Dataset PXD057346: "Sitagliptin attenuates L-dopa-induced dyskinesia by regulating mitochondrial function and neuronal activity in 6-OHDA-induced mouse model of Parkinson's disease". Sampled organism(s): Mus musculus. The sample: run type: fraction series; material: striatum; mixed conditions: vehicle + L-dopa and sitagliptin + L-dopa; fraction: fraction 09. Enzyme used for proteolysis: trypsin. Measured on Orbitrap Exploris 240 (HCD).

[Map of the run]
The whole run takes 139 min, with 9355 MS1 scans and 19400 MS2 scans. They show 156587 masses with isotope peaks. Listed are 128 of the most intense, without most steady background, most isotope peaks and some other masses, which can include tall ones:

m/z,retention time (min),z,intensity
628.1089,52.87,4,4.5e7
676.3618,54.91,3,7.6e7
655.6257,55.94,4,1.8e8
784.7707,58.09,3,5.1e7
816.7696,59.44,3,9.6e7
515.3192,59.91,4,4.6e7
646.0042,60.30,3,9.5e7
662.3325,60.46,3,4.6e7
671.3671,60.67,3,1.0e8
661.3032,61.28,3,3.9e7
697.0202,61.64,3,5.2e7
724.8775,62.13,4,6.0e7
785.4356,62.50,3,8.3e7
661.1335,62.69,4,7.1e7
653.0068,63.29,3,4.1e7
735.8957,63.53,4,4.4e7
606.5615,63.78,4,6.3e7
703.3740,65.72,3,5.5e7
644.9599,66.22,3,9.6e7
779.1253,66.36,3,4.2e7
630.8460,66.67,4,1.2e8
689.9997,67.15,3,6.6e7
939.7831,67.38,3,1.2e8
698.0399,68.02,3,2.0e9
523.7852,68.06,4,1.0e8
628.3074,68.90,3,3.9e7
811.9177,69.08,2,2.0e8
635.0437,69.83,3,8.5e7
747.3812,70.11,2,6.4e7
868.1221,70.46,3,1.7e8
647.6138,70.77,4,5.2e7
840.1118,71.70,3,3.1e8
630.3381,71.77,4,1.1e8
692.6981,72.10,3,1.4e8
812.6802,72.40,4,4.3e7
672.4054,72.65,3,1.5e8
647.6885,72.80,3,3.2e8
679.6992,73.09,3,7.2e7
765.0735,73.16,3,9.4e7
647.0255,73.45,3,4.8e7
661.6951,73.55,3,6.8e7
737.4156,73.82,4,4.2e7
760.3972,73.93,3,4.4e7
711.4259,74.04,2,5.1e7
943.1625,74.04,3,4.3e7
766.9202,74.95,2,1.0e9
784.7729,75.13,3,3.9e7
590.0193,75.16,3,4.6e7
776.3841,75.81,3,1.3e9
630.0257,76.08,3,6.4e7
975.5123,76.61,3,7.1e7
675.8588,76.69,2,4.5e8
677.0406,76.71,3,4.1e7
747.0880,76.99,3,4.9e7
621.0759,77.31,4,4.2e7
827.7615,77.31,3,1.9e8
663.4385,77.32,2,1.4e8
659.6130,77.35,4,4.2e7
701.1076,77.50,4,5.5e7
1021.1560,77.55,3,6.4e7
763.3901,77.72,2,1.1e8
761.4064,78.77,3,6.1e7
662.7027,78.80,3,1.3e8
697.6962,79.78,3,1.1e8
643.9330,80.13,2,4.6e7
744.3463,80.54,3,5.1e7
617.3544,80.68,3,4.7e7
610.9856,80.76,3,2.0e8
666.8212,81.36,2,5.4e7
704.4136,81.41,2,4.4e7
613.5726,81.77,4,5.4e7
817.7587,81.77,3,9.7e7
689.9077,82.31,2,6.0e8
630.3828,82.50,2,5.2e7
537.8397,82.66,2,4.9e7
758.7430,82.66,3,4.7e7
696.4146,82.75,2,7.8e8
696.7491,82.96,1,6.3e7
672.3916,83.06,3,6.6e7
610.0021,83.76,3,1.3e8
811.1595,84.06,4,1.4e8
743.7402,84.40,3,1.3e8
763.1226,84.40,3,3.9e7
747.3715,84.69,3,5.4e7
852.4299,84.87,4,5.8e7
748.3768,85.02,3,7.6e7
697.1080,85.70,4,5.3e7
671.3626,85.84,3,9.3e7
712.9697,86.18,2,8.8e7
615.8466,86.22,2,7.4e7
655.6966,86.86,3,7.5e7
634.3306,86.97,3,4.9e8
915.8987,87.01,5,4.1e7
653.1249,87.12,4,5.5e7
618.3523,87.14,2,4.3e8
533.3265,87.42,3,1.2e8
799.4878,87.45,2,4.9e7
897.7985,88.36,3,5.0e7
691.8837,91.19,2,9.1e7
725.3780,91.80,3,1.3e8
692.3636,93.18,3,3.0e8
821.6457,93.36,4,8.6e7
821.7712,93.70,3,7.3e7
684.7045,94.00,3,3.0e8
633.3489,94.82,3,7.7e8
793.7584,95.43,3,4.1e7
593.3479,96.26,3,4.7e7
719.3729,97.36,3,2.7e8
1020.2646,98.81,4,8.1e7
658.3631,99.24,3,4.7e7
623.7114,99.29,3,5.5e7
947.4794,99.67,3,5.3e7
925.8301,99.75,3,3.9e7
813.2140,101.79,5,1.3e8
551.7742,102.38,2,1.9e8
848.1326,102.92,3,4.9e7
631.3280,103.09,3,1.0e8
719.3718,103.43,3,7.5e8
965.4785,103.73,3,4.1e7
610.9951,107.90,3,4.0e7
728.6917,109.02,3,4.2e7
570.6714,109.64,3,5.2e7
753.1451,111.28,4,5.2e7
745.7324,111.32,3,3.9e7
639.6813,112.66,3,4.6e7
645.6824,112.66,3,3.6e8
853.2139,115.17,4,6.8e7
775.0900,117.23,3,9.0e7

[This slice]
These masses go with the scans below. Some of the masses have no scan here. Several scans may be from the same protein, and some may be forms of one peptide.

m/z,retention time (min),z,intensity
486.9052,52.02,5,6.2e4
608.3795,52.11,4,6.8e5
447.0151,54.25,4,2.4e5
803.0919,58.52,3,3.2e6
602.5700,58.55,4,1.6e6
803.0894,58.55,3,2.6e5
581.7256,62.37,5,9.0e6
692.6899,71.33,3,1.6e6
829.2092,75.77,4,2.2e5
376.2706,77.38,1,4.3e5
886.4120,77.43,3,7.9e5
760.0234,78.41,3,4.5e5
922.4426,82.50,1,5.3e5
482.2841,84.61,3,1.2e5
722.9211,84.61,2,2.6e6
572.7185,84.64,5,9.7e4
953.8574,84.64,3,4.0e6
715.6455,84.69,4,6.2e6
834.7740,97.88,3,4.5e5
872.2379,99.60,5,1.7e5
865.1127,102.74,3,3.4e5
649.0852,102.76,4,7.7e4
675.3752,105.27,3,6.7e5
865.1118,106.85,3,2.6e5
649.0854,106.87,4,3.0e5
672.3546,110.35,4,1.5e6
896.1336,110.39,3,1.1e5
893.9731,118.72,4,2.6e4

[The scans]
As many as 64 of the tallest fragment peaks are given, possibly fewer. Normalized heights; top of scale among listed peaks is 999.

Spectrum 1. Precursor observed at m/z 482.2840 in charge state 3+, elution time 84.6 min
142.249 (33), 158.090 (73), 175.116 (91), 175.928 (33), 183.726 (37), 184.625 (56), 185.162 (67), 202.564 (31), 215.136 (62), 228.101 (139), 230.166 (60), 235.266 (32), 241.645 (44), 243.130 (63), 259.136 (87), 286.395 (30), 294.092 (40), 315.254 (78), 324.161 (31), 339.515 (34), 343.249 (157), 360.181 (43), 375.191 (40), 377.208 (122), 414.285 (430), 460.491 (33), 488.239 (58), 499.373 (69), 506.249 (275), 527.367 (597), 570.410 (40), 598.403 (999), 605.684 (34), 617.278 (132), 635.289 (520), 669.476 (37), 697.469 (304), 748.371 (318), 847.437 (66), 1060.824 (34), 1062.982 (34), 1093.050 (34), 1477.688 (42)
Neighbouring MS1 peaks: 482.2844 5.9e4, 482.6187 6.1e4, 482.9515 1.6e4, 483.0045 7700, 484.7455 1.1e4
Match: (tmt)-IAIAVLEETTR
Assignment confidence: 99%
Other candidates: none found
Assignments:
142.249 33 none
158.090 73 y1-NH3
175.116 91 y1
175.928 33 none
183.726 37 none
184.625 56 none
185.162 67 none
202.564 31 none
215.136 62 internal LE-CO
228.101 139 none
230.166 60 tag ion
235.266 32 none
241.645 44 none
243.130 63 internal LE
259.136 87 y2-NH3
286.395 30 none
294.092 40 none
315.254 78 a1
324.161 31 none
339.515 34 none
343.249 157 b1
360.181 43 y3-NH3
375.191 40 none
377.208 122 y3
414.285 430 b2
460.491 33 none
488.239 58 y4-H2O
499.373 69 a3
506.249 275 y4
527.367 597 b3
570.410 40 a4
598.403 999 b4
605.684 34 none
617.278 132 y5-H2O
635.289 520 y5
669.476 37 a5
697.469 304 b5
748.371 318 y6
847.437 66 y7
1060.824 34 none
1062.982 34 none
1093.050 34 none
1477.688 42 none

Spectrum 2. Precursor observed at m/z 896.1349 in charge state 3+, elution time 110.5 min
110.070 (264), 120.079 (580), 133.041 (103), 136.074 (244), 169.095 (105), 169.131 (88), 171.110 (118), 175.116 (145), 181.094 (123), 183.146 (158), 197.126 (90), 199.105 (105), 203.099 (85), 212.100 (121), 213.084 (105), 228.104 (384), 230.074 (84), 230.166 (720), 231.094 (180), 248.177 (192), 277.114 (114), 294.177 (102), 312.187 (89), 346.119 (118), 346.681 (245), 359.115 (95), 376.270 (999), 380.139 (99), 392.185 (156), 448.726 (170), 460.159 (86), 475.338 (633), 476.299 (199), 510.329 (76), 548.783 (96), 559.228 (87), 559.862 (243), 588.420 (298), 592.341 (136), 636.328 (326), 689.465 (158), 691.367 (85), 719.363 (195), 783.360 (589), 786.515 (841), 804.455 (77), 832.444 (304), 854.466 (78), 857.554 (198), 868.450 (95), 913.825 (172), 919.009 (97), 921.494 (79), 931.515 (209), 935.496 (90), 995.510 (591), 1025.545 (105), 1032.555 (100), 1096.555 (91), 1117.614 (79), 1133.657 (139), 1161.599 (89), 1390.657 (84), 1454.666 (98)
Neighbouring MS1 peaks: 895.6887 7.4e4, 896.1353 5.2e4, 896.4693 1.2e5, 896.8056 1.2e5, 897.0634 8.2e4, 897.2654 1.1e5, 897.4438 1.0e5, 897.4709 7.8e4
Match: (tmt)-FVC(cam)M(ox)LVTEDNVFEAPTLVK(tmt)
Assignment confidence: 99%
Other candidates: none found
Assignments:
110.070 264 none
120.079 580 imm. F
133.041 103 imm. C(cam)
136.074 244 none
169.095 105 internal AP
169.131 88 none
171.110 118 internal PT-CO
175.116 145 none
181.094 123 internal PT-H2O
183.146 158 none
197.126 90 none
199.105 105 internal PT
203.099 85 internal TE-CO
212.100 121 none
213.084 105 internal TE-H2O
228.104 384 none
230.074 84 internal DN
230.166 720 tag ion
231.094 180 internal TE
248.177 192 none
277.114 114 internal FE
294.177 102 internal PTL-H2O
312.187 89 internal PTL
346.119 118 internal TED
346.681 245 none
359.115 95 internal EDN
376.270 999 y1
380.139 99 none
392.185 156 none
448.726 170 none
460.159 86 internal TEDN
475.338 633 y2
476.299 199 b2
510.329 76 none
548.783 96 none
559.228 87 none
559.862 243 none
588.420 298 y3
592.341 136 none
636.328 326 b3
689.465 158 y4
691.367 85 none
719.363 195 b4-CH4SO
783.360 589 b4
786.515 841 y5
804.455 77 none
832.444 304 b5-CH4SO
854.466 78 none
857.554 198 y6
868.450 95 none
913.825 172 none
919.009 97 none
921.494 79 none
931.515 209 b6-CH4SO
935.496 90 none
995.510 591 b6
1025.545 105 none
1032.555 100 b7-CH4SO
1096.555 91 b7
1117.614 79 none
1133.657 139 y8
1161.599 89 b8-CH4SO
1390.657 84 b10-CH4SO
1454.666 98 b10

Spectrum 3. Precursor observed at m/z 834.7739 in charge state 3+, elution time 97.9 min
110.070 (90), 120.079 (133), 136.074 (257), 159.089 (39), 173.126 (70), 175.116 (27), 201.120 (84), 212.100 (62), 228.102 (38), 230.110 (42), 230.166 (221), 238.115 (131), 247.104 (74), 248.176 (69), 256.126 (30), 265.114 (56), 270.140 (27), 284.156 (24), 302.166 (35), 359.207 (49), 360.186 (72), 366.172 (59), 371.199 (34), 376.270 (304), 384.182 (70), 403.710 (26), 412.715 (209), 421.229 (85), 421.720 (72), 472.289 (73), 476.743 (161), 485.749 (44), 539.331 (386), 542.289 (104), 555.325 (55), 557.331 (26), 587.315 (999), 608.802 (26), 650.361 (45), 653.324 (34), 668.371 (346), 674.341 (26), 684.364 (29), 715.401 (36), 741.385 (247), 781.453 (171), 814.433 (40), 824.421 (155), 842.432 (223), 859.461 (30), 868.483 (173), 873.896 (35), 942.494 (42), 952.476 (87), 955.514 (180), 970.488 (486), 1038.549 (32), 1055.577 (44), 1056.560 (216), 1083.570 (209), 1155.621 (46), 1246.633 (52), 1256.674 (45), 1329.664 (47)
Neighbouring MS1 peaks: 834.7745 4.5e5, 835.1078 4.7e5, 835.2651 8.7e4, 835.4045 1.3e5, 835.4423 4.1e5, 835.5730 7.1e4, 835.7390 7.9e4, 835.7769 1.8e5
Match: (tmt)-EIDPGTQLYTVTSSLEYK(tmt)
Assignment confidence: 99%
Other candidates: none found
Assignments:
110.070 90 none
120.079 133 none
136.074 257 imm. Y
159.089 39 none
173.126 70 internal TV-CO
175.116 27 none
201.120 84 internal TV
212.100 62 internal TQ-H2O
228.102 38 none
230.110 42 internal TQ
230.166 221 tag ion
238.115 131 internal PGT-H2O
247.104 74 internal YT-H2O
248.176 69 none
256.126 30 internal PGT
265.114 56 internal YT
270.140 27 none
284.156 24 internal TVT-H2O
302.166 35 internal TVT
359.207 49 b1
360.186 72 none
366.172 59 none
371.199 34 none
376.270 304 y1
384.182 70 internal PGTQ
403.710 26 none
412.715 209 none
421.229 85 none
421.720 72 none
472.289 73 b2
476.743 161 none
485.749 44 none
539.331 386 y2
542.289 104 none
555.325 55 none
557.331 26 none
587.315 999 b3
608.802 26 none
650.361 45 y3-H2O
653.324 34 none
668.371 346 y3
674.341 26 none
684.364 29 b4
715.401 36 none
741.385 247 b5
781.453 171 y4
814.433 40 a6
824.421 155 b6-H2O
842.432 223 b6
859.461 30 none
868.483 173 y5
873.896 35 none
942.494 42 a7
952.476 87 b7-H2O
955.514 180 y6
970.488 486 b7
1038.549 32 y7-H2O
1055.577 44 a8
1056.560 216 y7
1083.570 209 b8
1155.621 46 y8
1246.633 52 b9
1256.674 45 y9
1329.664 47 b10-H2O

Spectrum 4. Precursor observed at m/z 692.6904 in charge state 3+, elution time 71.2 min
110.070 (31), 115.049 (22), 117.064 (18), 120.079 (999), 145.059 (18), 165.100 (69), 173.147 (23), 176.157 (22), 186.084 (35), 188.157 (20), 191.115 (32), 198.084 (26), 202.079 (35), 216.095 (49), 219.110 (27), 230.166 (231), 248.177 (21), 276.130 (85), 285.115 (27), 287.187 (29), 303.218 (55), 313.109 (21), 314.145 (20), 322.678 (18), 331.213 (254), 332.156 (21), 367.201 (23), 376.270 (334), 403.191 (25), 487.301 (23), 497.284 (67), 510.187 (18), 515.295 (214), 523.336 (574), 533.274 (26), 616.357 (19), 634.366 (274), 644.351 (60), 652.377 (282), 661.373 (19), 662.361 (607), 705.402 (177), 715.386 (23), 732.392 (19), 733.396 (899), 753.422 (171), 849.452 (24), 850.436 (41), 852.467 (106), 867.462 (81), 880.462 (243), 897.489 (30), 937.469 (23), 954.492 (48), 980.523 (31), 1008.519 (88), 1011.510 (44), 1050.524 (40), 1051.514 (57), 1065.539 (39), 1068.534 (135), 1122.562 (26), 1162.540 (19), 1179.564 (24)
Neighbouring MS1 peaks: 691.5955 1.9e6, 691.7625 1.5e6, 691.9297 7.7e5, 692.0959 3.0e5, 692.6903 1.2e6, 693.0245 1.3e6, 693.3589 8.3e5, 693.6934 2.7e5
Match: (tmt)-TPSFAFQGGSNTEFK(tmt)
Assignment confidence: 99%
Other candidates: none found
Assignments:
110.070 31 none
115.049 22 internal GG
117.064 18 internal GS-CO
120.079 999 imm. F
145.059 18 internal GS
165.100 69 none
173.147 23 none
176.157 22 none
186.084 35 internal QG
188.157 20 none
191.115 32 internal FA-CO
198.084 26 internal NT-H2O
202.079 35 internal SN
216.095 49 internal NT
219.110 27 internal FA
230.166 231 tag ion
248.177 21 none
276.130 85 internal FQ
285.115 27 none
287.187 29 none
303.218 55 a1
313.109 21 none
314.145 20 internal PSF-H2O
322.678 18 none
331.213 254 b1
332.156 21 internal PSF
367.201 23 none
376.270 334 y1
403.191 25 internal PSFA
487.301 23 a3
497.284 67 b3-H2O
510.187 18 none
515.295 214 b3
523.336 574 y2
533.274 26 none
616.357 19 none
634.366 274 y3-H2O
644.351 60 b4-H2O
652.377 282 y3
661.373 19 none
662.361 607 b4
705.402 177 a5
715.386 23 b5-H2O
732.392 19 none
733.396 899 b5
753.422 171 y4
849.452 24 y5-H2O
850.436 41 y5-NH3
852.467 106 a6
867.462 81 y5
880.462 243 b6
897.489 30 none
937.469 23 y6-NH3
954.492 48 y6
980.523 31 a7
1008.519 88 b7
1011.510 44 y7
1050.524 40 y8-H2O
1051.514 57 y8-NH3
1065.539 39 b8
1068.534 135 y8
1122.562 26 b9
1162.540 19 none
1179.564 24 y9-NH3

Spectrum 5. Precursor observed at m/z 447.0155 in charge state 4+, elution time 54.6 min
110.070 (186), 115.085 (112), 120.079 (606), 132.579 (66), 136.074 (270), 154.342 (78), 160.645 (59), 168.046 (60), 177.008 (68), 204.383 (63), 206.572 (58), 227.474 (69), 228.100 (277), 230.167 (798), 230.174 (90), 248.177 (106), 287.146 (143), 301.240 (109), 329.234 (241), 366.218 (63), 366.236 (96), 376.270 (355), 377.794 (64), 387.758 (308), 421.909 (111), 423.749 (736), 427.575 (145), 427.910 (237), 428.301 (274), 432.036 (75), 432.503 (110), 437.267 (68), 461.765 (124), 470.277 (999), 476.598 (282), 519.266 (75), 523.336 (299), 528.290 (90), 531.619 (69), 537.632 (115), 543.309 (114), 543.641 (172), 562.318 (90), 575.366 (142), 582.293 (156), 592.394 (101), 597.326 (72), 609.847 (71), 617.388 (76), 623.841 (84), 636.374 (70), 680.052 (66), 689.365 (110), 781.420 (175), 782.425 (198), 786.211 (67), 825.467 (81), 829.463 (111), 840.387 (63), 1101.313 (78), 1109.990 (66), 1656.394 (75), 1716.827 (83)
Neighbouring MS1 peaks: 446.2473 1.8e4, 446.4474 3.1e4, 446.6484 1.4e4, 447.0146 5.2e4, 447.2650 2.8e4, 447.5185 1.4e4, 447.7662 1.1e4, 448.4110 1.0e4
Match: (tmt)-VVFRDPYRFK(tmt)
Assignment confidence: 99%
Other candidates: none found
Assignments:
110.070 186 none
115.085 112 none
120.079 606 imm. F
132.579 66 none
136.074 270 imm. Y
154.342 78 none
160.645 59 none
168.046 60 none
177.008 68 none
204.383 63 none
206.572 58 none
227.474 69 none
228.100 277 none
230.167 798 tag ion
230.174 90 none
248.177 106 none
287.146 143 none
301.240 109 a1
329.234 241 b1
366.218 63 none
366.236 96 b4(2+)
376.270 355 y1
377.794 64 none
387.758 308 none
421.909 111 none
423.749 736 b5(2+)
427.575 145 none
427.910 237 none
428.301 274 b2
432.036 75 none
432.503 110 none
437.267 68 none
461.765 124 y5-NH3(2+)
470.277 999 y5(2+)
476.598 282 none
519.266 75 none
523.336 299 y2
528.290 90 none
531.619 69 none
537.632 115 none
543.309 114 none
543.641 172 none
562.318 90 none
575.366 142 b3
582.293 156 none
592.394 101 none
597.326 72 y7-NH3(2+)
609.847 71 none
617.388 76 none
623.841 84 none
636.374 70 none
680.052 66 none
689.365 110 none
781.420 175 none
782.425 198 none
786.211 67 none
825.467 81 y4-NH3
829.463 111 b5-NH3
840.387 63 none
1101.313 78 none
1109.990 66 none
1656.394 75 none
1716.827 83 none

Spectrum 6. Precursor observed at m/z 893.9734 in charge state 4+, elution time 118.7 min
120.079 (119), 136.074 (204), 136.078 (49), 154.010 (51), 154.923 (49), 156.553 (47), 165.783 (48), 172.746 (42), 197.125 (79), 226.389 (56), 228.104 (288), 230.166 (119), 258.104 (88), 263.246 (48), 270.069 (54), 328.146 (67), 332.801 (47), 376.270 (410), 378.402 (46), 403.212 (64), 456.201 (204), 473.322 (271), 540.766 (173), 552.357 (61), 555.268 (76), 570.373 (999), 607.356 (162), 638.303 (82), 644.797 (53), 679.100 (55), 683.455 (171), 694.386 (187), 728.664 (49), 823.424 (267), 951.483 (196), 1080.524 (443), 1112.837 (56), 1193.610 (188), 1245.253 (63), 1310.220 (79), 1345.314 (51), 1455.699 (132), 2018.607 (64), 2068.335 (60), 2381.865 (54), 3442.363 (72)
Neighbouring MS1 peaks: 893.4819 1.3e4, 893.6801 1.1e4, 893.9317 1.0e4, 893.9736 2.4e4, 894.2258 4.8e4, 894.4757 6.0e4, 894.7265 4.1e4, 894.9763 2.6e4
Match: (tmt)-TIYSEQEIFDIYYPTEQVTIQVLPPK(tmt)
Assignment confidence: 90%
Other candidates: none found
Assignments:
120.079 119 imm. F
136.074 204 imm. Y
136.078 49 none
154.010 51 none
154.923 49 none
156.553 47 none
165.783 48 none
172.746 42 none
197.125 79 none
226.389 56 none
228.104 288 none
230.166 119 tag ion
258.104 88 internal EQ
263.246 48 none
270.069 54 none
328.146 67 internal PTE
332.801 47 none
376.270 410 y1
378.402 46 none
403.212 64 none
456.201 204 internal PTEQ
473.322 271 y2
540.766 173 none
552.357 61 none
555.268 76 internal PTEQV
570.373 999 y3
607.356 162 b3
638.303 82 none
644.797 53 none
679.100 55 none
683.455 171 y4
694.386 187 b4
728.664 49 none
823.424 267 b5
951.483 196 b6
1080.524 443 b7
1112.837 56 none
1193.610 188 b8
1245.253 63 none
1310.220 79 none
1345.314 51 none
1455.699 132 b10
2018.607 64 none
2068.335 60 none
2381.865 54 none
3442.363 72 none

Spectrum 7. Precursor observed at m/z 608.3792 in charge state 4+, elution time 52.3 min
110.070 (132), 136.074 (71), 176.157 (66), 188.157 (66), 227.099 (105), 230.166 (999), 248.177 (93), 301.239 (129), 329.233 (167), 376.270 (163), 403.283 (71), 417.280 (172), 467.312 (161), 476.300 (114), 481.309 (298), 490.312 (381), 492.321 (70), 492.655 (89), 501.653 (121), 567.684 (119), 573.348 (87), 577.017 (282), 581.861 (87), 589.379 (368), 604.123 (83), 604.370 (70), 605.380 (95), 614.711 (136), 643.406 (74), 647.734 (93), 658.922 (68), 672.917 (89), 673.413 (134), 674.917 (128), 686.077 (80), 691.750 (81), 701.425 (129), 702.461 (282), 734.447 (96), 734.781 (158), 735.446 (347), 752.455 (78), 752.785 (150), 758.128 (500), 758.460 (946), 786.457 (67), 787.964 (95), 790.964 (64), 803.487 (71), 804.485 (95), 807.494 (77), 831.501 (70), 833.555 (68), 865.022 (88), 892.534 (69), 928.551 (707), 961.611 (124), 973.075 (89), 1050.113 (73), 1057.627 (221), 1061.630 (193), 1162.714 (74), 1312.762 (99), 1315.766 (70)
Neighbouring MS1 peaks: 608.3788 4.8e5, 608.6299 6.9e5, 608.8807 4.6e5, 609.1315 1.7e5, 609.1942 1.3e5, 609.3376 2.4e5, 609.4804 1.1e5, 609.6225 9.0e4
Match: (tmt)-VFK(tmt)QPSK(tmt)PEIVNK(tmt)
Assignment confidence: 99%
Other candidates: none found
Assignments:
110.070 132 none
136.074 71 none
176.157 66 none
188.157 66 none
227.099 105 internal PE
230.166 999 tag ion
248.177 93 none
301.239 129 a1
329.233 167 b1
376.270 163 y1
403.283 71 none
417.280 172 b3(2+)
467.312 161 none
476.300 114 b2
481.309 298 b4(2+)
490.312 381 y2
492.321 70 none
492.655 89 none
501.653 121 b7(3+)
567.684 119 none
573.348 87 b6(2+)
577.017 282 b9(3+)
581.861 87 none
589.379 368 y3
604.123 83 precursor-NH3(4+)
604.370 70 precursor-NH3(4+) isotope
605.380 95 none
614.711 136 b10(3+)
643.406 74 y7(2+)
647.734 93 b11(3+)
658.922 68 none
672.917 89 none
673.413 134 none
674.917 128 none
686.077 80 none
691.750 81 none
701.425 129 y12(3+)
702.461 282 y4
734.447 96 none
734.781 158 none
735.446 347 y9(2+)
752.455 78 none
752.785 150 none
758.128 500 none
758.460 946 none
786.457 67 none
787.964 95 none
790.964 64 y10-NH3(2+)
803.487 71 none
804.485 95 none
807.494 77 none
831.501 70 y5
833.555 68 b3
865.022 88 b9(2+)
892.534 69 none
928.551 707 y6
961.611 124 b4
973.075 89 none
1050.113 73 none
1057.627 221 none
1061.630 193 none
1162.714 74 none
1312.762 99 none
1315.766 70 none

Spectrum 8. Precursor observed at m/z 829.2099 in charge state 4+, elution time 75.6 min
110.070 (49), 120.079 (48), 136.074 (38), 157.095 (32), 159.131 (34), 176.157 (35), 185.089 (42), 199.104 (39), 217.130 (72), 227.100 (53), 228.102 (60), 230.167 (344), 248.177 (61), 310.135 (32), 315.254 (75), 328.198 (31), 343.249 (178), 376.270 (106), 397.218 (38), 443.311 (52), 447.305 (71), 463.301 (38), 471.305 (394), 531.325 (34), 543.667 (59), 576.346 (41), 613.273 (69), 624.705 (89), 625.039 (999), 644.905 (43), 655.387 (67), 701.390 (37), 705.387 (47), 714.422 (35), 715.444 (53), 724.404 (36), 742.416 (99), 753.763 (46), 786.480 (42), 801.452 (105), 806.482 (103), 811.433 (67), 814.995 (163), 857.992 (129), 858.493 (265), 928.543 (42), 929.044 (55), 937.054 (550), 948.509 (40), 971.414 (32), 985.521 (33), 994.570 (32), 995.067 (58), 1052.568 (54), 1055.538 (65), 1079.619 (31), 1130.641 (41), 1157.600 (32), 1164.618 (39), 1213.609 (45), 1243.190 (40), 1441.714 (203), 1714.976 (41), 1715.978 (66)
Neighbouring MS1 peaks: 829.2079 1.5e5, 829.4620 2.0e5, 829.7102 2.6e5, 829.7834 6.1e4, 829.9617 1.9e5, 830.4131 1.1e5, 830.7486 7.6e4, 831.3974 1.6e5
Match: (tmt)-LQPSSSPETGLDPFPSRILK(tmt)EEAK(tmt)
Assignment confidence: 99%
Other candidates: none found
Assignments:
110.070 49 none
120.079 48 imm. F
136.074 38 none
157.095 32 internal PS-CO
159.131 34 none
176.157 35 none
185.089 42 internal PS
199.104 39 internal PE-CO
217.130 72 none
227.100 53 internal PE
228.102 60 none
230.167 344 tag ion
248.177 61 none
310.135 32 none
315.254 75 a1
328.198 31 none
343.249 178 b1
376.270 106 y1
397.218 38 none
443.311 52 a2
447.305 71 y2
463.301 38 none
471.305 394 b2
531.325 34 none
543.667 59 y10(3+)
576.346 41 y3
613.273 69 internal PETGLD
624.705 89 none
625.039 999 y12(3+)
644.905 43 y7(2+)
655.387 67 b4
701.390 37 none
705.387 47 y4
714.422 35 a5
715.444 53 none
724.404 36 b5-H2O
742.416 99 b5
753.763 46 y16(3+)
786.480 42 none
801.452 105 none
806.482 103 y10-NH3(2+)
811.433 67 b6-H2O
814.995 163 y10(2+)
857.992 129 none
858.493 265 none
928.543 42 y12-NH3(2+)
929.044 55 y12-NH3(2+) isotope
937.054 550 y12(2+)
948.509 40 y22(3+)
971.414 32 none
985.521 33 none
994.570 32 y13(2+)
995.067 58 y13(2+) isotope
1052.568 54 none
1055.538 65 b8
1079.619 31 y15(2+)
1130.641 41 none
1157.600 32 none
1164.618 39 none
1213.609 45 b10
1243.190 40 y18(2+)
1441.714 203 b12
1714.976 41 none
1715.978 66 none

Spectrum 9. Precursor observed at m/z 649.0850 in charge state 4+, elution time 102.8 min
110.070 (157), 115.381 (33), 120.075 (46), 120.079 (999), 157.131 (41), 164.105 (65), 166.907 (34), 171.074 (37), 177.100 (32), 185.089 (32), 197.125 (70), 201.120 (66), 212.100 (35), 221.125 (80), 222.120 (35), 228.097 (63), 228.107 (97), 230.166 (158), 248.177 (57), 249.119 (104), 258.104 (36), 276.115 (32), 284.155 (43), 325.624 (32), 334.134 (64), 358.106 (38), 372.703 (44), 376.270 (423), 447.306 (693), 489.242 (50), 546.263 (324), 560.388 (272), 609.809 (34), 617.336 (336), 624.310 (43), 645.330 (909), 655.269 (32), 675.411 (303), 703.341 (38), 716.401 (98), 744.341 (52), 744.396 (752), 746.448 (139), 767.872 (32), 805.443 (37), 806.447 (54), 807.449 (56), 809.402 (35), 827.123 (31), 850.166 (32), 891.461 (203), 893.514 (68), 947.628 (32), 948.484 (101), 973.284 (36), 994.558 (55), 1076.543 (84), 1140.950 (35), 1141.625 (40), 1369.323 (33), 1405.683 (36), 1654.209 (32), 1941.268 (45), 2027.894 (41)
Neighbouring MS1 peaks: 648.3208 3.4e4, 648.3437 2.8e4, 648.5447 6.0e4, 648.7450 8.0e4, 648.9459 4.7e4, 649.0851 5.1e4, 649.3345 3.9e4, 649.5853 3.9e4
Match: (tmt)-N(deam)GSGVVFGQTSSTFTFADLAK(tmt)
Assignment confidence: 95%
Other candidates: none found
Assignments:
110.070 157 none
115.381 33 none
120.075 46 none
120.079 999 imm. F
157.131 41 none
164.105 65 none
166.907 34 none
171.074 37 none
177.100 32 none
185.089 32 none
197.125 70 none
201.120 66 none
212.100 35 none
221.125 80 internal TF-CO
222.120 35 none
228.097 63 none
228.107 97 none
230.166 158 tag ion
248.177 57 none
249.119 104 internal TF
258.104 36 internal TSS-H2O
276.115 32 internal TSS
284.155 43 none
325.624 32 none
334.134 64 internal FAD
358.106 38 none
372.703 44 none
376.270 423 y1
447.306 693 y2
489.242 50 b3
546.263 324 b4
560.388 272 y3
609.809 34 none
617.336 336 a5
624.310 43 none
645.330 909 b5
655.269 32 none
675.411 303 y4
703.341 38 none
716.401 98 a6
744.341 52 none
744.396 752 b6
746.448 139 y5
767.872 32 none
805.443 37 none
806.447 54 none
807.449 56 none
809.402 35 none
827.123 31 none
850.166 32 none
891.461 203 b7
893.514 68 y6
947.628 32 none
948.484 101 b8
973.284 36 none
994.558 55 y7
1076.543 84 b9
1140.950 35 none
1141.625 40 y8
1369.323 33 none
1405.683 36 none
1654.209 32 none
1941.268 45 none
2027.894 41 none

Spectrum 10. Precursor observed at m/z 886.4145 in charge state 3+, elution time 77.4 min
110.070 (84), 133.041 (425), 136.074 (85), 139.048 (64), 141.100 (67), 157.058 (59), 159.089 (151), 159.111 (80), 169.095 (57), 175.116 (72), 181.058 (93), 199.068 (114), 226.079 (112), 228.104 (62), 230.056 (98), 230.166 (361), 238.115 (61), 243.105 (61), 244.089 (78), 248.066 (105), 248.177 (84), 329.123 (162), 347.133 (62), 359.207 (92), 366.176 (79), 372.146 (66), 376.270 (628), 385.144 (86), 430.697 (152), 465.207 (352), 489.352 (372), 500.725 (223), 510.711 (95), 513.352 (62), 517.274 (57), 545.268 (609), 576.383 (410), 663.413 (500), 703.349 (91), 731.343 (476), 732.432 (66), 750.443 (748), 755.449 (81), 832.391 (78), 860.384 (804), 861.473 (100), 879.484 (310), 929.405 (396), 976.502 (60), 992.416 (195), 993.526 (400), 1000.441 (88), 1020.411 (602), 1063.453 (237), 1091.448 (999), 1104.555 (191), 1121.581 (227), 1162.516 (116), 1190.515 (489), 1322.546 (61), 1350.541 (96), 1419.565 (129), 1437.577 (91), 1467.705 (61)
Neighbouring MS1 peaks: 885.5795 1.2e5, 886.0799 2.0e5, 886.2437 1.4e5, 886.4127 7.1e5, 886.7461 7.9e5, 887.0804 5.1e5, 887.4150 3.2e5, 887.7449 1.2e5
Match: (tmt)-EGEWEC(cam)AVC(cam)SVQNESSSLK(tmt)
Assignment confidence: 99%
Other candidates: none found
Assignments:
110.070 84 none
133.041 425 imm. C(cam)
136.074 85 none
139.048 64 none
141.100 67 none
157.058 59 none
159.089 151 imm. W
159.111 80 none
169.095 57 none
175.116 72 none
181.058 93 none
199.068 114 none
226.079 112 internal NE-H2O
228.104 62 none
230.056 98 internal C(cam)S-H2O
230.166 361 tag ion
238.115 61 none
243.105 61 internal QN
244.089 78 internal NE
248.066 105 internal C(cam)S
248.177 84 none
329.123 162 internal VC(cam)S-H2O
347.133 62 internal VC(cam)S
359.207 92 b1
366.176 79 none
372.146 66 internal QNE
376.270 628 y1
385.144 86 none
430.697 152 none
465.207 352 none
489.352 372 y2
500.725 223 none
510.711 95 none
513.352 62 none
517.274 57 a3
545.268 609 b3
576.383 410 y3
663.413 500 y4
703.349 91 a4
731.343 476 b4
732.432 66 y5-H2O
750.443 748 y5
755.449 81 none
832.391 78 a5
860.384 804 b5
861.473 100 y6-H2O
879.484 310 y6
929.405 396 none
976.502 60 y7-NH3
992.416 195 a6
993.526 400 y7
1000.441 88 none
1020.411 602 b6
1063.453 237 a7
1091.448 999 b7
1104.555 191 y8-NH3
1121.581 227 y8
1162.516 116 a8
1190.515 489 b8
1322.546 61 a9
1350.541 96 b9
1419.565 129 b10-H2O
1437.577 91 b10
1467.705 61 y11

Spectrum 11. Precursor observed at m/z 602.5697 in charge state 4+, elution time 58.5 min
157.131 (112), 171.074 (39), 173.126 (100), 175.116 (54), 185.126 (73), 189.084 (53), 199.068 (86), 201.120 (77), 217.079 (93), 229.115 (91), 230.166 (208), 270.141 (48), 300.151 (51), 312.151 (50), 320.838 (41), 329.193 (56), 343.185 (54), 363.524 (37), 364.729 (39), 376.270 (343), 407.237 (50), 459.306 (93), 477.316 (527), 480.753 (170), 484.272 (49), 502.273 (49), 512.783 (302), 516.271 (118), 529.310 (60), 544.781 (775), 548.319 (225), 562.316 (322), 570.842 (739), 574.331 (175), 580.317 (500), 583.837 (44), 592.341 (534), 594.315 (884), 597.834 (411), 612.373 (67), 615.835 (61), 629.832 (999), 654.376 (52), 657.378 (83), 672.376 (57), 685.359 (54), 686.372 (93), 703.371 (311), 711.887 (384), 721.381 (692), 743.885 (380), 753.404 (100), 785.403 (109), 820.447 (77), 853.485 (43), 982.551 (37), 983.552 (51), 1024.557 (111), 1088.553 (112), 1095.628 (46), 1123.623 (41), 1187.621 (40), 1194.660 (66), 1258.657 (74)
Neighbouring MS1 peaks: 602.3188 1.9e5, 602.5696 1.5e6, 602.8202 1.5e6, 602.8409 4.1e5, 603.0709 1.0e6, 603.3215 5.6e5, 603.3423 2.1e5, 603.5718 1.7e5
Match: (tmt)-VRGDVGM(ox)AGVAIDTVEDTK(tmt)
Assignment confidence: 99%
Other candidates: none found
Assignments:
157.131 112 internal AI-CO
171.074 39 none
173.126 100 internal TV-CO
175.116 54 none
185.126 73 internal AI
189.084 53 internal DT-CO
199.068 86 internal DT-H2O
201.120 77 internal TV
217.079 93 internal DT
229.115 91 internal ID
230.166 208 tag ion
270.141 48 none
300.151 51 internal AID
312.151 50 none
320.838 41 none
329.193 56 b4(2+)
343.185 54 none
363.524 37 none
364.729 39 none
376.270 343 y1
407.237 50 b6(2+)
459.306 93 y2-H2O
477.316 527 y2
480.753 170 b7(2+)
484.272 49 none
502.273 49 none
512.783 302 none
516.271 118 b8(2+)
529.310 60 none
544.781 775 b9(2+)
548.319 225 none
562.316 322 none
570.842 739 none
574.331 175 y3-H2O
580.317 500 none
583.837 44 none
592.341 534 y3
594.315 884 b10(2+)
597.834 411 none
612.373 67 none
615.835 61 none
629.832 999 b11(2+)
654.376 52 none
657.378 83 b4
672.376 57 none
685.359 54 none
686.372 93 b12(2+)
703.371 311 y4-H2O
711.887 384 none
721.381 692 y4
743.885 380 b13(2+)
753.404 100 none
785.403 109 b14-H2O(2+)
820.447 77 y5
853.485 43 none
982.551 37 none
983.552 51 none
1024.557 111 b9-CH4SO
1088.553 112 b9
1095.628 46 none
1123.623 41 b10-CH4SO
1187.621 40 b10
1194.660 66 b11-CH4SO
1258.657 74 b11

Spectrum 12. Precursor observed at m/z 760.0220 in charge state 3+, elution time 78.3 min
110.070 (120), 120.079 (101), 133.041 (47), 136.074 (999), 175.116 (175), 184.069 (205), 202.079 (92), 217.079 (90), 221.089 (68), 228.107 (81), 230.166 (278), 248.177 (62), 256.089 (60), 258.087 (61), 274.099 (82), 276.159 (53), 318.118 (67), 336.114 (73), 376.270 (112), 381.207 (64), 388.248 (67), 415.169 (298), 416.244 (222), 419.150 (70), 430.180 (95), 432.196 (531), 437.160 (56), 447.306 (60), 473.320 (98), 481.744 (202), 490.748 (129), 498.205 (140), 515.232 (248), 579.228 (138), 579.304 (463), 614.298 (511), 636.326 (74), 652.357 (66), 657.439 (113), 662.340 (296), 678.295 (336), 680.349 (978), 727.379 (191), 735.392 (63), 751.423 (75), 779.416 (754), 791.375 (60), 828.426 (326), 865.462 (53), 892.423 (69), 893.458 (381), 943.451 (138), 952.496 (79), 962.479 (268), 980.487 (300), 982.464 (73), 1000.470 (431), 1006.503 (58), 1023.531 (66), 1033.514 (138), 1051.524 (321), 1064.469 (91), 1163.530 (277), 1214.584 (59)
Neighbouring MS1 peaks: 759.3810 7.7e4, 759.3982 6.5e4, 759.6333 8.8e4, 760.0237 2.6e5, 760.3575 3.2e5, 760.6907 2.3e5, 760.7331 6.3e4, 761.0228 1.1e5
Match: (tmt)-WYTVNSAYGDTIVM(ox)PC(cam)R
Assignment confidence: 99%
Other candidates: none found
Assignments:
110.070 120 none
120.079 101 none
133.041 47 imm. C(cam)
136.074 999 imm. Y
175.116 175 y1
184.069 205 internal NS-H2O
202.079 92 internal NS
217.079 90 internal DT
221.089 68 internal YG
228.107 81 none
230.166 278 tag ion
248.177 62 none
256.089 60 internal GDT-H2O
258.087 61 internal PC(cam)
274.099 82 internal GDT
276.159 53 none
318.118 67 y2-NH3
336.114 73 internal YGD
376.270 112 none
381.207 64 none
388.248 67 a1
415.169 298 y3-NH3
416.244 222 b1
419.150 70 none
430.180 95 none
432.196 531 y3
437.160 56 internal YGDT
447.306 60 none
473.320 98 none
481.744 202 none
490.748 129 none
498.205 140 none
515.232 248 y4-CH4SO
579.228 138 y4
579.304 463 b2
614.298 511 y5-CH4SO
636.326 74 none
652.357 66 a3
657.439 113 none
662.340 296 b3-H2O
678.295 336 y5
680.349 978 b3
727.379 191 y6-CH4SO
735.392 63 none
751.423 75 a4
779.416 754 b4
791.375 60 y6
828.426 326 y7-CH4SO
865.462 53 a5
892.423 69 y7
893.458 381 b5
943.451 138 y8-CH4SO
952.496 79 a6
962.479 268 b6-H2O
980.487 300 b6
982.464 73 none
1000.470 431 y9-CH4SO
1006.503 58 none
1023.531 66 a7
1033.514 138 b7-H2O
1051.524 321 b7
1064.469 91 y9
1163.530 277 y10-CH4SO
1214.584 59 b8

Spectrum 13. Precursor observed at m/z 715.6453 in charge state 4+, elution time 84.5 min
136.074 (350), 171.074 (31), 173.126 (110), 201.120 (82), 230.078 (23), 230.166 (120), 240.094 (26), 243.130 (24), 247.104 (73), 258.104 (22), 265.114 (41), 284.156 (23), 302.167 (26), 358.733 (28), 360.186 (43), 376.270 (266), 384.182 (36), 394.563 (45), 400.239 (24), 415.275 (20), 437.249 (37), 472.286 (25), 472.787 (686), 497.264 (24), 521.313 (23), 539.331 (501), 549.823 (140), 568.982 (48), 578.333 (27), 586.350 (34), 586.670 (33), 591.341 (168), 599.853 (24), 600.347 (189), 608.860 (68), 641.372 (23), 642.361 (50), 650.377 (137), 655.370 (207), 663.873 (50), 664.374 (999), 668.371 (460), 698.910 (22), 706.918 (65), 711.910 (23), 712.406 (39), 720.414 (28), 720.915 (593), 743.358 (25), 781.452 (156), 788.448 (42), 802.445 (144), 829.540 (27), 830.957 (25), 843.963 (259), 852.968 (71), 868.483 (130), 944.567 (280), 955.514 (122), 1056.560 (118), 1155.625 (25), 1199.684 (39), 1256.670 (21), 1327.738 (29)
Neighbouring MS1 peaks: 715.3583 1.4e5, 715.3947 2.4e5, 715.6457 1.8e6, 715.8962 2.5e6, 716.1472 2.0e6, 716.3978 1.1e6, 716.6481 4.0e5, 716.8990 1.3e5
Against scan 3, the neutral mass is about 357.25 Da heavier. Recurring here: scan 3's y2, y3, y4, y5, y6, y7, y8 and y9. Shifted by that mass: that scan's b2 to 829.54 (b3 here), b3 to 944.57 (b4 here), b6 to 1199.68 (b7 here), b7 to 1327.74 (b8 here).
Match: (tmt)-K(tmt)EIDPGTQLYTVTSSLEYK(tmt)
Assignment confidence: 99%
Other candidates: none found
Assignments:
136.074 350 imm. Y
171.074 31 none
173.126 110 internal TV-CO
201.120 82 internal TV
230.078 23 none
230.166 120 tag ion
240.094 26 none
243.130 24 internal EI
247.104 73 internal YT-H2O
258.104 22 none
265.114 41 internal YT
284.156 23 internal TVT-H2O
302.167 26 internal TVT
358.733 28 b2(2+)
360.186 43 none
376.270 266 y1
384.182 36 internal PGTQ
394.563 45 none
400.239 24 none
415.275 20 b3(2+)
437.249 37 none
472.286 25 none
472.787 686 b4(2+)
497.264 24 internal PGTQL
521.313 23 b5(2+)
539.331 501 y2
549.823 140 b6(2+)
568.982 48 none
578.333 27 none
586.350 34 none
586.670 33 none
591.341 168 b7-H2O(2+)
599.853 24 none
600.347 189 b7(2+)
608.860 68 none
641.372 23 none
642.361 50 none
650.377 137 none
655.370 207 b8-H2O(2+)
663.873 50 none
664.374 999 b8(2+)
668.371 460 y3
698.910 22 none
706.918 65 none
711.910 23 b9-H2O(2+)
712.406 39 b9-NH3(2+)
720.414 28 none
720.915 593 b9(2+)
743.358 25 none
781.452 156 y4
788.448 42 none
802.445 144 b10(2+)
829.540 27 b3
830.957 25 none
843.963 259 b11-H2O(2+)
852.968 71 b11(2+)
868.483 130 y5
944.567 280 b4
955.514 122 y6
1056.560 118 y7
1155.625 25 y8
1199.684 39 b7
1256.670 21 y9
1327.738 29 b8

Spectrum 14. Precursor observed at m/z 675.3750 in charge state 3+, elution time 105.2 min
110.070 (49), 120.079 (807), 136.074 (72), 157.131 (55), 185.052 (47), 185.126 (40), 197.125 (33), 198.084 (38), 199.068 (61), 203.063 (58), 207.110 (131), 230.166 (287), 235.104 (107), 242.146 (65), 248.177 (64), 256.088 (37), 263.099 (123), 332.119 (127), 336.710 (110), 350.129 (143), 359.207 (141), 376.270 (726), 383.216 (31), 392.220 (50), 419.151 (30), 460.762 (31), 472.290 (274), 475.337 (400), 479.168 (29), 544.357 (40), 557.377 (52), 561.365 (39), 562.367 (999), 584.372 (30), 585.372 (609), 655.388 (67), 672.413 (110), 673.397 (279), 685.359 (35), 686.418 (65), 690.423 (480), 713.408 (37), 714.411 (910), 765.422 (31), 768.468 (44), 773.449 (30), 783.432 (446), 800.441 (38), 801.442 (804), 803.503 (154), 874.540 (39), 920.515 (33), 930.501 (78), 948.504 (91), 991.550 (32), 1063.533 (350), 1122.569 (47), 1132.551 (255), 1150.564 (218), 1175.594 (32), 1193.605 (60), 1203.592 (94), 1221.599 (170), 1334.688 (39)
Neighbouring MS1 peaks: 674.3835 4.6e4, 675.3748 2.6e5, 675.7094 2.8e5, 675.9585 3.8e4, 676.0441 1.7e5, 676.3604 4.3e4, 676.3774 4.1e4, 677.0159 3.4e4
Match: (tmt)-ELLESFDSALQSVK(tmt)
Assignment confidence: 99%
Other candidates: none found
Assignments:
110.070 49 none
120.079 807 imm. F
136.074 72 none
157.131 55 internal AL-CO
185.052 47 internal DS-H2O
185.126 40 internal AL
197.125 33 none
198.084 38 none
199.068 61 none
203.063 58 internal DS
207.110 131 internal SF-CO
230.166 287 tag ion
235.104 107 internal SF
242.146 65 internal LQ
248.177 64 none
256.088 37 none
263.099 123 internal FD
332.119 127 internal SFD-H2O
336.710 110 y4-H2O(2+)
350.129 143 internal SFD
359.207 141 b1
376.270 726 y1
383.216 31 none
392.220 50 none
419.151 30 none
460.762 31 none
472.290 274 b2
475.337 400 y2
479.168 29 internal ESFD
544.357 40 y3-H2O
557.377 52 a3
561.365 39 none
562.367 999 y3
584.372 30 none
585.372 609 b3
655.388 67 none
672.413 110 y4-H2O
673.397 279 y4-NH3
685.359 35 none
686.418 65 a4
690.423 480 y4
713.408 37 none
714.411 910 b4
765.422 31 none
768.468 44 none
773.449 30 a5
783.432 446 b5-H2O
800.441 38 none
801.442 804 b5
803.503 154 y5
874.540 39 y6
920.515 33 a6
930.501 78 b6-H2O
948.504 91 b6
991.550 32 none
1063.533 350 b7
1122.569 47 a8
1132.551 255 b8-H2O
1150.564 218 b8
1175.594 32 none
1193.605 60 a9
1203.592 94 b9-H2O
1221.599 170 b9
1334.688 39 b10

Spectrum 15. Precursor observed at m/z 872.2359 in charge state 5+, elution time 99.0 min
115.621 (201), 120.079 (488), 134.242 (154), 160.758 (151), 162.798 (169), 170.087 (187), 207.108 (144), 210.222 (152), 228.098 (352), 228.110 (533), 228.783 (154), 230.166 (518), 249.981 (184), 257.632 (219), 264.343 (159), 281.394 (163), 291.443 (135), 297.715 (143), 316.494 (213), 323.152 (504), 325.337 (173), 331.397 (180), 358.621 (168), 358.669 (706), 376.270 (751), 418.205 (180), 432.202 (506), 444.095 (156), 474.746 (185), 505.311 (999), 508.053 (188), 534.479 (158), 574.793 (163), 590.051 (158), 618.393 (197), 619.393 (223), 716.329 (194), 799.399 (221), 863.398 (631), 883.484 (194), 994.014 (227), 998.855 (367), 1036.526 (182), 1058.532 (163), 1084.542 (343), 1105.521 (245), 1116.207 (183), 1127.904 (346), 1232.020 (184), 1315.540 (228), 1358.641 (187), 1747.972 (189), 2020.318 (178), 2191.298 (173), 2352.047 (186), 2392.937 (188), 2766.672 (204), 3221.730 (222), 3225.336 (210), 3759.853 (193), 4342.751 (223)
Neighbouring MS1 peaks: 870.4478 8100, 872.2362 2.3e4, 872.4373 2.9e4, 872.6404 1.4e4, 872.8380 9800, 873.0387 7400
Match: no confident match

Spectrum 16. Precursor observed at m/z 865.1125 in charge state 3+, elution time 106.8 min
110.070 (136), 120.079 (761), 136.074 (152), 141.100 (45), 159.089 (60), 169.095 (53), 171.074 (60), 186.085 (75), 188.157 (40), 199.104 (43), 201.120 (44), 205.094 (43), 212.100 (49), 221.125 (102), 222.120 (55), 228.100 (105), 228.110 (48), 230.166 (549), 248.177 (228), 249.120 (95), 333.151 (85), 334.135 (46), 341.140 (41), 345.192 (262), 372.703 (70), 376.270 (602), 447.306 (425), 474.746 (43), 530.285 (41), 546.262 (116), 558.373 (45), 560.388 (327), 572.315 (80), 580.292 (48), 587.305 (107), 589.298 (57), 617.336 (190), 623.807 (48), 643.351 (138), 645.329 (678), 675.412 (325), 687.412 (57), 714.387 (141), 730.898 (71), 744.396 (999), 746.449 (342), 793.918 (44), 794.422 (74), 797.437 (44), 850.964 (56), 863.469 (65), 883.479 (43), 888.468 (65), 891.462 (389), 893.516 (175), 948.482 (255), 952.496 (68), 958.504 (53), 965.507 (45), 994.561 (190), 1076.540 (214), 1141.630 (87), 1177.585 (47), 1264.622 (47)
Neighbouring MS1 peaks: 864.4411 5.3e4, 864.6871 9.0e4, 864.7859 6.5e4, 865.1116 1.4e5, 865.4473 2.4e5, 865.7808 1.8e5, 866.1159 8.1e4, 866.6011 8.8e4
The same neutral mass as scan 9, in a different charge state, but 4 min later. Recurring here: that scan's y1, y2, y3, y4, y5, y6, y7 and y8.
Match: (tmt)-N(deam)GSGVVFGQTSSTFTFADLAK(tmt)
Assignment confidence: 99%
Other candidates: none found
Assignments:
110.070 136 none
120.079 761 imm. F
136.074 152 none
141.100 45 none
159.089 60 none
169.095 53 none
171.074 60 none
186.085 75 internal GQ
188.157 40 none
199.104 43 none
201.120 44 none
205.094 43 internal FG
212.100 49 none
221.125 102 internal TF-CO
222.120 55 none
228.100 105 none
228.110 48 none
230.166 549 tag ion
248.177 228 none
249.120 95 internal TF
333.151 85 internal FGQ
334.135 46 internal FAD
341.140 41 none
345.192 262 b1
372.703 70 none
376.270 602 y1
447.306 425 y2
474.746 43 none
530.285 41 none
546.262 116 b4
558.373 45 none
560.388 327 y3
572.315 80 none
580.292 48 none
587.305 107 none
589.298 57 none
617.336 190 a5
623.807 48 none
643.351 138 none
645.329 678 b5
675.412 325 y4
687.412 57 none
714.387 141 none
730.898 71 none
744.396 999 b6
746.449 342 y5
793.918 44 none
794.422 74 none
797.437 44 none
850.964 56 none
863.469 65 a7
883.479 43 none
888.468 65 none
891.462 389 b7
893.516 175 y6
948.482 255 b8
952.496 68 none
958.504 53 none
965.507 45 none
994.561 190 y7
1076.540 214 b9
1141.630 87 y8
1177.585 47 b10
1264.622 47 b11

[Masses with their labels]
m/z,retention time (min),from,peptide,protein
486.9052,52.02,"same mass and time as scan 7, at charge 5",(tmt)-VFK(tmt)QPSK(tmt)PEIVNK(tmt),Alcam
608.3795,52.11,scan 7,(tmt)-VFK(tmt)QPSK(tmt)PEIVNK(tmt),Alcam
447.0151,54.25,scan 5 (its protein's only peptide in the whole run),(tmt)-VVFRDPYRFK(tmt),Rpl8 (rests on one peptide)
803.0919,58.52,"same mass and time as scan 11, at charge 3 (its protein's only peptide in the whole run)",(tmt)-VRGDVGM(ox)AGVAIDTVEDTK(tmt),Mmut (rests on one peptide)
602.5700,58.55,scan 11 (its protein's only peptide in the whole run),(tmt)-VRGDVGM(ox)AGVAIDTVEDTK(tmt),Mmut (rests on one peptide)
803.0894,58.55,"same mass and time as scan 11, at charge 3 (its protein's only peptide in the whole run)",(tmt)-VRGDVGM(ox)AGVAIDTVEDTK(tmt),Mmut (rests on one peptide)
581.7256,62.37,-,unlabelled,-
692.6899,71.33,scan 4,(tmt)-TPSFAFQGGSNTEFK(tmt),Ranbp2
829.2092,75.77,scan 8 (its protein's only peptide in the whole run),(tmt)-LQPSSSPETGLDPFPSRILK(tmt)EEAK(tmt),Atxn2l (rests on one peptide)
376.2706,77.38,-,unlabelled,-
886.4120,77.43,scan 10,(tmt)-EGEWEC(cam)AVC(cam)SVQNESSSLK(tmt),Ranbp2
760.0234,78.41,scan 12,(tmt)-WYTVNSAYGDTIVM(ox)PC(cam)R,Alcam
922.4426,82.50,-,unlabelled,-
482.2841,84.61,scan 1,(tmt)-IAIAVLEETTR,Ranbp2
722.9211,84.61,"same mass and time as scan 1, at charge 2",(tmt)-IAIAVLEETTR,Ranbp2
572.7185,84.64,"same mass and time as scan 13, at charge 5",(tmt)-K(tmt)EIDPGTQLYTVTSSLEYK(tmt),Alcam
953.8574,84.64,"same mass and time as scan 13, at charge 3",(tmt)-K(tmt)EIDPGTQLYTVTSSLEYK(tmt),Alcam
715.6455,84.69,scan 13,(tmt)-K(tmt)EIDPGTQLYTVTSSLEYK(tmt),Alcam
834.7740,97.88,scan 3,(tmt)-EIDPGTQLYTVTSSLEYK(tmt),Alcam
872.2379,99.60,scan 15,unlabelled,-
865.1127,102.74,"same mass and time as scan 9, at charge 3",(tmt)-N(deam)GSGVVFGQTSSTFTFADLAK(tmt),Ranbp2
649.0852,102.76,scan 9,(tmt)-N(deam)GSGVVFGQTSSTFTFADLAK(tmt),Ranbp2
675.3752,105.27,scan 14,(tmt)-ELLESFDSALQSVK(tmt),Ranbp2
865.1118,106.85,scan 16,(tmt)-N(deam)GSGVVFGQTSSTFTFADLAK(tmt),Ranbp2
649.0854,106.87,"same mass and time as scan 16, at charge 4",(tmt)-N(deam)GSGVVFGQTSSTFTFADLAK(tmt),Ranbp2
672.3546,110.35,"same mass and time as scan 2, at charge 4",(tmt)-FVC(cam)M(ox)LVTEDNVFEAPTLVK(tmt),Alcam
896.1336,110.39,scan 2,(tmt)-FVC(cam)M(ox)LVTEDNVFEAPTLVK(tmt),Alcam
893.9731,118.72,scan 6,(tmt)-TIYSEQEIFDIYYPTEQVTIQVLPPK(tmt),Alcam

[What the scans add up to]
- Scans 1, 4, 9, 10, 14 and 16: 5 peptides of E3 SUMO-protein ligase RanBP2 (Ranbp2, Q9ERU9). These scans cover residues 257-270, 1618-1636, 1704-1718, 1769-1789 and 2304-2314 of its 3053 residues.
- Scans 2, 3, 6, 7, 12 and 13: 6 peptides of CD166 antigen (Alcam, Q61490). These scans cover residues 28-44, 111-142, 190-208 and 232-257 of its 583 residues.